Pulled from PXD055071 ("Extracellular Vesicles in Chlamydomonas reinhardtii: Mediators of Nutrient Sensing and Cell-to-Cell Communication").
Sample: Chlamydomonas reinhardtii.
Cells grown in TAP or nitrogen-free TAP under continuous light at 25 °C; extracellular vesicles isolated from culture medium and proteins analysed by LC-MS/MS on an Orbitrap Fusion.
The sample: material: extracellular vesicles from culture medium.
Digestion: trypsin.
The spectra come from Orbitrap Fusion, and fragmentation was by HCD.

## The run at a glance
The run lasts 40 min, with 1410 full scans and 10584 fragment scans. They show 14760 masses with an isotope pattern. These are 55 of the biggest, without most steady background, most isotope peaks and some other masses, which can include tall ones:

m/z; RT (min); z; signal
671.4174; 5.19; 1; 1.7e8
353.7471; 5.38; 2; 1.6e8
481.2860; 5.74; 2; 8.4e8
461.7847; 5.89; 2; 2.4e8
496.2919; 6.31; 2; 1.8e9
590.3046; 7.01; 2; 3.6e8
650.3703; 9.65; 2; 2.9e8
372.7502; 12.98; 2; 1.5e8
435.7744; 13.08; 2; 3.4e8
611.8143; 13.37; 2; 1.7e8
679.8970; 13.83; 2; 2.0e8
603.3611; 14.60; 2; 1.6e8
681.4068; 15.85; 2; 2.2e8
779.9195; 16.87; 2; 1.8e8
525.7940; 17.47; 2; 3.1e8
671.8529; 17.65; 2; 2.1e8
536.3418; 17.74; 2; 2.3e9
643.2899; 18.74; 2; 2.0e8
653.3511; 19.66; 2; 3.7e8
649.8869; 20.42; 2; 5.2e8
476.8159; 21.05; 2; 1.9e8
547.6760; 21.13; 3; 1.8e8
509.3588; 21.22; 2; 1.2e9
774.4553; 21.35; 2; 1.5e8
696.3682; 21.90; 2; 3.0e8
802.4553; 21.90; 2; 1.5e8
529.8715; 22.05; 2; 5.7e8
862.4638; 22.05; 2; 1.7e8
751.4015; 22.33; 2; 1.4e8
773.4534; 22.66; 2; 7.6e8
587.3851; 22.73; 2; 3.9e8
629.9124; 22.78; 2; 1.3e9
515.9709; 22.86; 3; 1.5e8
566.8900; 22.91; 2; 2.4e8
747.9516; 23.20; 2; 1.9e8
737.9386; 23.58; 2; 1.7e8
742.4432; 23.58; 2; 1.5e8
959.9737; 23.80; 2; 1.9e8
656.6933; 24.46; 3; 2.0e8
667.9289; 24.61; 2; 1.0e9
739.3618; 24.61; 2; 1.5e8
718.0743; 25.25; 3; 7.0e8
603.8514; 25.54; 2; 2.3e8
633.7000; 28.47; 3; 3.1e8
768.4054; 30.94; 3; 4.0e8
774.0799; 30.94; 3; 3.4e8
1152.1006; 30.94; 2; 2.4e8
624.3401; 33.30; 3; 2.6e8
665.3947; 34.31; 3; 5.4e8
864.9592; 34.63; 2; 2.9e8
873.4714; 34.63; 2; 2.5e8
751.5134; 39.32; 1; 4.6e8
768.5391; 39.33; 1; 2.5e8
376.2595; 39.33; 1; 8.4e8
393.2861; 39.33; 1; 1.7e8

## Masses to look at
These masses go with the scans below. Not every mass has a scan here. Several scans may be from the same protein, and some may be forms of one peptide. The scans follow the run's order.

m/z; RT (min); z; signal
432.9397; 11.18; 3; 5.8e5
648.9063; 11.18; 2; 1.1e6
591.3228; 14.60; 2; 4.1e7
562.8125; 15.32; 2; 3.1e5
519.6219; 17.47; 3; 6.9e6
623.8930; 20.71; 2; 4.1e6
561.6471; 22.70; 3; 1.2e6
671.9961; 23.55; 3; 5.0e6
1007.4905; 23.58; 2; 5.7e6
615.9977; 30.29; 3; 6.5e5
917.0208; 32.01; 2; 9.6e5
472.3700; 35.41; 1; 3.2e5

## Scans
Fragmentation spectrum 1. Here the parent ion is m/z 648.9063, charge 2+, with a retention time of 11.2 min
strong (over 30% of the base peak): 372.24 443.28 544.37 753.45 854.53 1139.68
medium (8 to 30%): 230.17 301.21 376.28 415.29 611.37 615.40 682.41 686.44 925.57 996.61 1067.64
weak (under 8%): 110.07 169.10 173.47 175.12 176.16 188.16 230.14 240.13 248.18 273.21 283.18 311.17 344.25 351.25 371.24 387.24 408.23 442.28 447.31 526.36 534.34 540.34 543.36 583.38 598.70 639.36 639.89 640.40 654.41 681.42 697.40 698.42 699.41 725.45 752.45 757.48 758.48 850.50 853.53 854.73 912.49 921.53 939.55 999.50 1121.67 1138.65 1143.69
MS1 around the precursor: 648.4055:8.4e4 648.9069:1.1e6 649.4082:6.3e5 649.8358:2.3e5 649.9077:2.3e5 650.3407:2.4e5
Proposed sequence: (tmt)-AAAPAAAPAK(tmt)
Est. probability: 0.99
Lower-ranked matches: none close
From: Uridine 5'-monophosphate synthase (CHLRE_01g048950v5, A0A2K3E7W9)
Peak annotations: 376.28 y1 | 447.31 y2 | 544.37 y3 | 615.40 y4 | 686.44 y5 | 757.48 y6 | 854.53 y7 | 925.57 y8 | 996.61 y9 | 301.21 b1 | 372.24 b2 | 443.28 b3 | 540.34 b4 | 611.37 b5 | 682.41 b6 | 753.45 b7 | 850.50 b8 | 921.53 b9 | 526.36 y3-H2O | 273.21 a1 | 344.25 a2 | 415.29 a3 | 583.38 a5 | 654.41 a6 | 725.45 a7 | 169.10 AP internal | 240.13 AAP internal | 311.17 AAPA internal | 408.23 PAAAP internal | 230.17 intact tag

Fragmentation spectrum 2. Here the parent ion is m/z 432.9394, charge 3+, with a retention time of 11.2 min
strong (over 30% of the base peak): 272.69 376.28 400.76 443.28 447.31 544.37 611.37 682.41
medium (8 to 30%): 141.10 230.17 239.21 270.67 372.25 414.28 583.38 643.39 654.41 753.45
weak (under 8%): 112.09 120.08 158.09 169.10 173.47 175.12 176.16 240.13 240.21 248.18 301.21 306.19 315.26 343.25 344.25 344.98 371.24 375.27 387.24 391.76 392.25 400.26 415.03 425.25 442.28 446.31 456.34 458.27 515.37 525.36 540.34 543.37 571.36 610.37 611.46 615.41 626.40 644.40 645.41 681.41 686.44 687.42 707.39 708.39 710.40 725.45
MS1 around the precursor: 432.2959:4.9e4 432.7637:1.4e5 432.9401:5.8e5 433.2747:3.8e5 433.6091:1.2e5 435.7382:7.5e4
The same neutral mass as scan 1, in a different charge state and at about the same time. Recurring here: that scan's b5, b6, b7, y1, y2, y3, y4 and y5.
Proposed sequence: (tmt)-AAAPAAAPAK(tmt)
Est. probability: 0.99
Lower-ranked matches: none close
From: Uridine 5'-monophosphate synthase (CHLRE_01g048950v5, A0A2K3E7W9)
Peak annotations: 376.28 y1 | 447.31 y2 | 544.37 y3 | 272.69 y3++ | 615.41 y4 | 686.44 y5 | 301.21 b1 | 372.25 b2 | 443.28 b3 | 540.34 b4 | 611.37 b5 | 682.41 b6 | 753.45 b7 | 344.25 a2 | 583.38 a5 | 654.41 a6 | 725.45 a7 | 141.10 AP-CO internal | 169.10 AP internal | 240.13 AAP internal | 230.17 intact tag

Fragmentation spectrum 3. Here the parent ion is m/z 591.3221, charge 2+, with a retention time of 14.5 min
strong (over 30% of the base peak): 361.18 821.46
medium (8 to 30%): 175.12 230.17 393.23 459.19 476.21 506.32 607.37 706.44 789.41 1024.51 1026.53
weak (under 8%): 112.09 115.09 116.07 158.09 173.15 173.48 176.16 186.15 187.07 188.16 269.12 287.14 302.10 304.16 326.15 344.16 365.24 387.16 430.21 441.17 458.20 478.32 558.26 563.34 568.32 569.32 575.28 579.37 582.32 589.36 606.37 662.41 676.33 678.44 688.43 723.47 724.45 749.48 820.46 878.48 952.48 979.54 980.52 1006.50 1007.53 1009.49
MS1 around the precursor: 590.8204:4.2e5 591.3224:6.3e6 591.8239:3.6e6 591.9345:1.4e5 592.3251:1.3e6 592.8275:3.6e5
Proposed sequence: (tmt)-YITVN(deam)GER
Est. probability: 0.99
Lower-ranked matches: none close
From: Pherophorin domain-containing protein (CHLRE_10g451752v5, A0A2K3DB82)
Peak annotations: 175.12 y1 | 304.16 y2 | 361.18 y3 | 476.21 y4 | 575.28 y5 | 676.33 y6 | 789.41 y7 | 393.23 b1 | 506.32 b2 | 607.37 b3 | 706.44 b4 | 821.46 b5 | 878.48 b6 | 1007.53 b7 | 158.09 y1-NH3 | 287.14 y2-NH3 | 344.16 y3-NH3 | 458.20 y4-H2O | 459.19 y4-NH3 | 558.26 y5-NH3 | 589.36 b3-H2O | 688.43 b4-H2O | 365.24 a1 | 478.32 a2 | 579.37 a3 | 678.44 a4 | 979.54 a7 | 582.32 precursor-H2O++ | 187.07 GE internal | 302.10 N(deam)GE internal | 112.09 immonium R-NH3 | 230.17 intact tag

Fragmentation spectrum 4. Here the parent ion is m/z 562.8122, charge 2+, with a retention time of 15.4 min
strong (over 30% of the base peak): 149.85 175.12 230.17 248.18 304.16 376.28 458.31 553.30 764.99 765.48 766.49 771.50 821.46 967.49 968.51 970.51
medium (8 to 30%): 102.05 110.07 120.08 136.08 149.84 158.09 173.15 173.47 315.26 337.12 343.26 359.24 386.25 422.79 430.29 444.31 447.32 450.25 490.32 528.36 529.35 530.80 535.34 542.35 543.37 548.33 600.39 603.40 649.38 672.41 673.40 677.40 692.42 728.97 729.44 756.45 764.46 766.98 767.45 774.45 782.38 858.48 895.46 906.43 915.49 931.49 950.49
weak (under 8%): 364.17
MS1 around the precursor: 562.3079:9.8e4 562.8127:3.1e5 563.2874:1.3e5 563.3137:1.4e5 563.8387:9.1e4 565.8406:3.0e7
Proposed sequence: (tmt)-LSVYEER
Est. probability: 0.70
Lower-ranked matches: none close
From: DUF155 domain-containing protein (CHLRE_13g589250v5, A0A2K3D0Y5), if the peptide is right
Peak annotations: 175.12 y1 | 304.16 y2 | 782.38 y6 | 343.26 b1 | 430.29 b2 | 529.35 b3 | 692.42 b4 | 821.46 b5 | 950.49 b6 | 158.09 y1-NH3 | 315.26 a1 | 102.05 immonium E | 136.08 immonium Y | 230.17 intact tag

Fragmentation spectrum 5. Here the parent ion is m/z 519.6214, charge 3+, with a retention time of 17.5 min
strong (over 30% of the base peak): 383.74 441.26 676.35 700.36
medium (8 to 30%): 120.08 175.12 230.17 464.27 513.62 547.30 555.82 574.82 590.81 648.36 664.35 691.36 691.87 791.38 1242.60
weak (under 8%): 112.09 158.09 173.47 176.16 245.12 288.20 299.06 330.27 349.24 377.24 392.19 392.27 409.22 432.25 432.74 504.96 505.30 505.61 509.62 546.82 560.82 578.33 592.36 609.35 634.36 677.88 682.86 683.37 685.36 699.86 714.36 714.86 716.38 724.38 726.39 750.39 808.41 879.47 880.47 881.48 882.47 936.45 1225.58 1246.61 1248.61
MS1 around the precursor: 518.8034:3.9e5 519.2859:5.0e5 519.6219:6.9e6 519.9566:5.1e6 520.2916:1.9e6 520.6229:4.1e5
Proposed sequence: (tmt)-FSPDDK(tmt)FSR
Est. probability: 0.99
Lower-ranked matches: none close
From: Nucleolar protein 10 (CHLRE_05g237700v5, A8J8A6)
Peak annotations: 175.12 y1 | 409.22 y3 | 383.74 y4++ | 441.26 y5++ | 547.30 y7++ | 590.81 y8++ | 377.24 b1 | 464.27 b2 | 676.35 b4 | 791.38 b5 | 574.82 b6++ | 648.36 b7++ | 691.87 b8++ | 158.09 y1-NH3 | 245.12 y2-NH3 | 392.19 y3-NH3 | 432.25 y5-H2O++ | 432.74 y5-NH3++ | 349.24 a1 | 513.62 precursor-H2O+++ | 112.09 immonium R-NH3 | 120.08 immonium F | 230.17 intact tag

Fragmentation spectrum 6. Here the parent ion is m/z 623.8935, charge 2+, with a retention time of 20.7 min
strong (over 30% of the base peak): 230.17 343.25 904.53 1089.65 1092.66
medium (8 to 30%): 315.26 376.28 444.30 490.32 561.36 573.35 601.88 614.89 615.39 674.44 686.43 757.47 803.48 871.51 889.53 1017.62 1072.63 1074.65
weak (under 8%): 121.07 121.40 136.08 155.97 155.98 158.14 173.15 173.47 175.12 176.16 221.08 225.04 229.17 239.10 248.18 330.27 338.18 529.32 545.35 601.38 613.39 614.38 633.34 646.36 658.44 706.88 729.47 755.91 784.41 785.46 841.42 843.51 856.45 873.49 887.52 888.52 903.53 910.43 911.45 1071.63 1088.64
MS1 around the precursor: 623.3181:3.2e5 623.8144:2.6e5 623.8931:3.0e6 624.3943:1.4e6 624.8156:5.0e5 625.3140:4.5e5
Proposed sequence: (tmt)-LTELANK(tmt)
Est. probability: 0.98
Lower-ranked matches: none close
From: Uridine 5'-monophosphate synthase (CHLRE_01g048950v5, A0A2K3E7W9)
Peak annotations: 376.28 y1 | 490.32 y2 | 561.36 y3 | 674.44 y4 | 803.48 y5 | 904.53 y6 | 343.25 b1 | 444.30 b2 | 573.35 b3 | 686.43 b4 | 757.47 b5 | 871.51 b6 | 315.26 a1 | 545.35 a3 | 729.47 a5 | 843.51 a6 | 614.89 precursor-H2O++ | 615.39 precursor-NH3++ | 230.17 intact tag

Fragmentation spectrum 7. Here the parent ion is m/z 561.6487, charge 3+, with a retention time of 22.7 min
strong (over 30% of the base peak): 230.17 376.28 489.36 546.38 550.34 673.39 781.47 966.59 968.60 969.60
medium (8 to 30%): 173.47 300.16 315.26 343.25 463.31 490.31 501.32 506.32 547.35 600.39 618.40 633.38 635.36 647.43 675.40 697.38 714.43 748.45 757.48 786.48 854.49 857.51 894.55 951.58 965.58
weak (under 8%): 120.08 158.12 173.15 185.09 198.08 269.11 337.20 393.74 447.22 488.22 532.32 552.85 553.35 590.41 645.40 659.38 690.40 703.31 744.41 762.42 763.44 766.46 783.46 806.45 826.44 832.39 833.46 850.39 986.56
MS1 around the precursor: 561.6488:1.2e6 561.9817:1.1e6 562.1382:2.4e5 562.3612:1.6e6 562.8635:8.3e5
Proposed sequence: (tmt)-GC(cam)LLLAEM(ox)SSK(tmt)
Est. probability: 0.99
Lower-ranked matches: none close
From: Uridine 5'-monophosphate synthase (CHLRE_01g048950v5, A0A2K3E7W9)
Peak annotations: 376.28 y1 | 463.31 y2 | 550.34 y3 | 697.38 y4 | 447.22 b2 | 673.39 b4 | 786.48 b5 | 857.51 b6 | 986.56 b7 | 633.38 y4-CH4SO | 833.46 y6-CH4SO | 645.40 a4 | 230.17 intact tag

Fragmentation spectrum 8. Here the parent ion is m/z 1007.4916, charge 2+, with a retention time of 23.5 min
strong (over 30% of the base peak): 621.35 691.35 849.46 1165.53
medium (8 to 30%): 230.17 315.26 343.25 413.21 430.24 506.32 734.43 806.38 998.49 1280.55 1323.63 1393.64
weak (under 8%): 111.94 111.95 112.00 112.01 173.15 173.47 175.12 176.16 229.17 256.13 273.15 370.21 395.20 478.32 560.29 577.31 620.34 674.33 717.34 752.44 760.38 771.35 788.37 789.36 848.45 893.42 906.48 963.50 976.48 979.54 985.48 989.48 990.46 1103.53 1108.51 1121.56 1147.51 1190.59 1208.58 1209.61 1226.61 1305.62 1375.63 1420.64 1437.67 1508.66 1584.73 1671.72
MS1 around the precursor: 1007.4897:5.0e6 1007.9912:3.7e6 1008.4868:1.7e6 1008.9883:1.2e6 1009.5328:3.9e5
Proposed sequence: (tmt)-IYDLDGTNSN(deam)NFPGTR
Est. probability: 0.99
Lower-ranked matches: none close
From: Pherophorin domain-containing protein (CHLRE_10g451752v5, A0A2K3DB82)
Peak annotations: 175.12 y1 | 430.24 y4 | 577.31 y5 | 691.35 y6 | 806.38 y7 | 893.42 y8 | 1108.51 y10 | 1165.53 y11 | 1280.55 y12 | 1393.64 y13 | 1508.66 y14 | 1671.72 y15 | 343.25 b1 | 506.32 b2 | 621.35 b3 | 734.43 b4 | 849.46 b5 | 906.48 b6 | 1121.56 b8 | 1323.63 b10 | 1437.67 b11 | 1584.73 b12 | 413.21 y4-NH3 | 560.29 y5-NH3 | 674.33 y6-NH3 | 788.37 y7-H2O | 789.36 y7-NH3 | 1147.51 y11-H2O | 1375.63 y13-H2O | 1190.59 b9-H2O | 1305.62 b10-H2O | 1420.64 b11-NH3 | 315.26 a1 | 478.32 a2 | 998.49 precursor-H2O++ | 256.13 PGT internal | 230.17 intact tag

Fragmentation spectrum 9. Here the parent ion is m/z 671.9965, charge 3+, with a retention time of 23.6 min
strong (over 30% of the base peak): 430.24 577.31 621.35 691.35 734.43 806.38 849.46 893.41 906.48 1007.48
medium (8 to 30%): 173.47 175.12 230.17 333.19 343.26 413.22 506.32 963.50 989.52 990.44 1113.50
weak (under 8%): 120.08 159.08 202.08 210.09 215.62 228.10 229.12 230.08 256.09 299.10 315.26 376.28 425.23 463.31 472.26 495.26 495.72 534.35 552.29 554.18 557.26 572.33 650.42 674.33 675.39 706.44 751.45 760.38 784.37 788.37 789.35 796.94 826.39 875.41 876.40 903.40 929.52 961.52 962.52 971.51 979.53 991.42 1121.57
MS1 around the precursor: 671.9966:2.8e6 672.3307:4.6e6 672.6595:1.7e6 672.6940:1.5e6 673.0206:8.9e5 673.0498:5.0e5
The same neutral mass as scan 8, at another charge and at about the same time. The peaks in common include scan 8's b6, b8, y1, y4, y5, y6, y7 and y8.
Proposed sequence: (tmt)-IYDLDGTNSN(deam)NFPGTR
Est. probability: 0.98
Lower-ranked matches: none close
From: Pherophorin domain-containing protein (CHLRE_10g451752v5, A0A2K3DB82)
Peak annotations: 175.12 y1 | 333.19 y3 | 430.24 y4 | 215.62 y4++ | 577.31 y5 | 691.35 y6 | 806.38 y7 | 893.41 y8 | 343.26 b1 | 506.32 b2 | 621.35 b3 | 734.43 b4 | 849.46 b5 | 906.48 b6 | 1121.57 b8 | 413.22 y4-NH3 | 674.33 y6-NH3 | 788.37 y7-H2O | 789.35 y7-NH3 | 875.41 y8-H2O | 495.72 y9-NH3++ | 989.52 b7-H2O | 315.26 a1 | 706.44 a4 | 159.08 GT internal | 202.08 NS internal | 229.12 DL internal | 230.08 N(deam)N internal | 120.08 immonium F | 230.17 intact tag

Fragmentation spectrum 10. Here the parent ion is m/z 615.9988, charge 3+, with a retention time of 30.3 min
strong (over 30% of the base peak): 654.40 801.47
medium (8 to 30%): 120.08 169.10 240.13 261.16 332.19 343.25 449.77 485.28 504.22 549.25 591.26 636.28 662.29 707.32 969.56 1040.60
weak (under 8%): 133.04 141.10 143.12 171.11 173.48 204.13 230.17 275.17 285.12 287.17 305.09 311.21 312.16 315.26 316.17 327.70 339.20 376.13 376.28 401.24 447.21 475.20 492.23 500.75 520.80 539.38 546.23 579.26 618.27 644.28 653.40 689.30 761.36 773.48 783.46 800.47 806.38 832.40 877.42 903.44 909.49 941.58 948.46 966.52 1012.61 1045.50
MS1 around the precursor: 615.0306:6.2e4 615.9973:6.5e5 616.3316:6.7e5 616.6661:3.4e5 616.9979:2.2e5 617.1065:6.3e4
Proposed sequence: unknown

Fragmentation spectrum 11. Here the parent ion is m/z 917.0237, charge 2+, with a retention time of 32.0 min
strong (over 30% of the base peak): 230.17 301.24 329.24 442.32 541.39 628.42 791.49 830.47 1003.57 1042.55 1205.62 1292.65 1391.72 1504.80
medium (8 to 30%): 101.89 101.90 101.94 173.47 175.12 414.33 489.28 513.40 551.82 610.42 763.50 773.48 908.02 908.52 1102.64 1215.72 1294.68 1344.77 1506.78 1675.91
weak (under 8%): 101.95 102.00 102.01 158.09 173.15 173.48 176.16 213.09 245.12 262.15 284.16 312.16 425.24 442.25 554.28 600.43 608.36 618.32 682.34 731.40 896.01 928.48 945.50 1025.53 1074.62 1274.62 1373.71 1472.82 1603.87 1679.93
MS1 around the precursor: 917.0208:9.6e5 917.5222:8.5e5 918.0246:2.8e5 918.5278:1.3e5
Proposed sequence: (tmt)-VIVSYPDVLEQVSR
Est. probability: 0.99
Lower-ranked matches: none close
From: Uridine 5'-monophosphate synthase (CHLRE_01g048950v5, A0A2K3E7W9)
Peak annotations: 175.12 y1 | 262.15 y2 | 489.28 y4 | 618.32 y5 | 731.40 y6 | 830.47 y7 | 945.50 y8 | 1042.55 y9 | 1205.62 y10 | 1292.65 y11 | 1391.72 y12 | 1504.80 y13 | 329.24 b1 | 442.32 b2 | 541.39 b3 | 628.42 b4 | 791.49 b5 | 1003.57 b7 | 1102.64 b8 | 1215.72 b9 | 1344.77 b10 | 1472.82 b11 | 158.09 y1-NH3 | 245.12 y2-NH3 | 928.48 y8-NH3 | 1025.53 y9-NH3 | 1373.71 y12-H2O | 610.42 b4-H2O | 773.48 b5-H2O | 301.24 a1 | 414.33 a2 | 513.40 a3 | 600.43 a4 | 763.50 a5 | 908.02 precursor-H2O++ | 908.52 precursor-NH3++ | 213.09 PD internal | 312.16 PDV internal | 425.24 PDVL internal | 554.28 PDVLE internal | 682.34 PDVLEQ internal | 230.17 intact tag

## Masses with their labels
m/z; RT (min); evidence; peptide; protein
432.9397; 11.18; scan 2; (tmt)-AAAPAAAPAK(tmt); Uridine 5'-monophosphate synthase (A0A2K3E7W9)
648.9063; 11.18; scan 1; (tmt)-AAAPAAAPAK(tmt); Uridine 5'-monophosphate synthase (A0A2K3E7W9)
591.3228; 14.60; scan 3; (tmt)-YITVN(deam)GER; Pherophorin domain-containing protein (A0A2K3DB82)
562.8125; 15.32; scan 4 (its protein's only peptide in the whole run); (tmt)-LSVYEER (uncertain); DUF155 domain-containing protein (A0A2K3D0Y5), if the peptide is right (rests on one peptide)
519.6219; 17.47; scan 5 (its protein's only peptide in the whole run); (tmt)-FSPDDK(tmt)FSR; Nucleolar protein 10 (A8J8A6) (rests on one peptide)
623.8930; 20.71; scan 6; (tmt)-LTELANK(tmt); Uridine 5'-monophosphate synthase (A0A2K3E7W9)
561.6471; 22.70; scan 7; (tmt)-GC(cam)LLLAEM(ox)SSK(tmt); Uridine 5'-monophosphate synthase (A0A2K3E7W9)
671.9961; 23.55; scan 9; (tmt)-IYDLDGTNSN(deam)NFPGTR; Pherophorin domain-containing protein (A0A2K3DB82)
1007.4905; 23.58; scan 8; (tmt)-IYDLDGTNSN(deam)NFPGTR; Pherophorin domain-containing protein (A0A2K3DB82)
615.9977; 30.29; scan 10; unlabelled; -
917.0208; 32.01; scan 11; (tmt)-VIVSYPDVLEQVSR; Uridine 5'-monophosphate synthase (A0A2K3E7W9)
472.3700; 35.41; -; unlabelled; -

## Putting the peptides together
- Scans 1, 2, 6, 7 and 11: 4 peptides of Uridine 5'-monophosphate synthase (CHLRE_01g048950v5, A0A2K3E7W9). These scans cover residues 72-85, 244-253, 329-335 and 395-405 of its 514 residues.
- Scans 3, 8 and 9: 2 peptides of Pherophorin domain-containing protein (CHLRE_10g451752v5, A0A2K3DB82). These scans cover residues 145-160 and 478-485 of its 553 residues.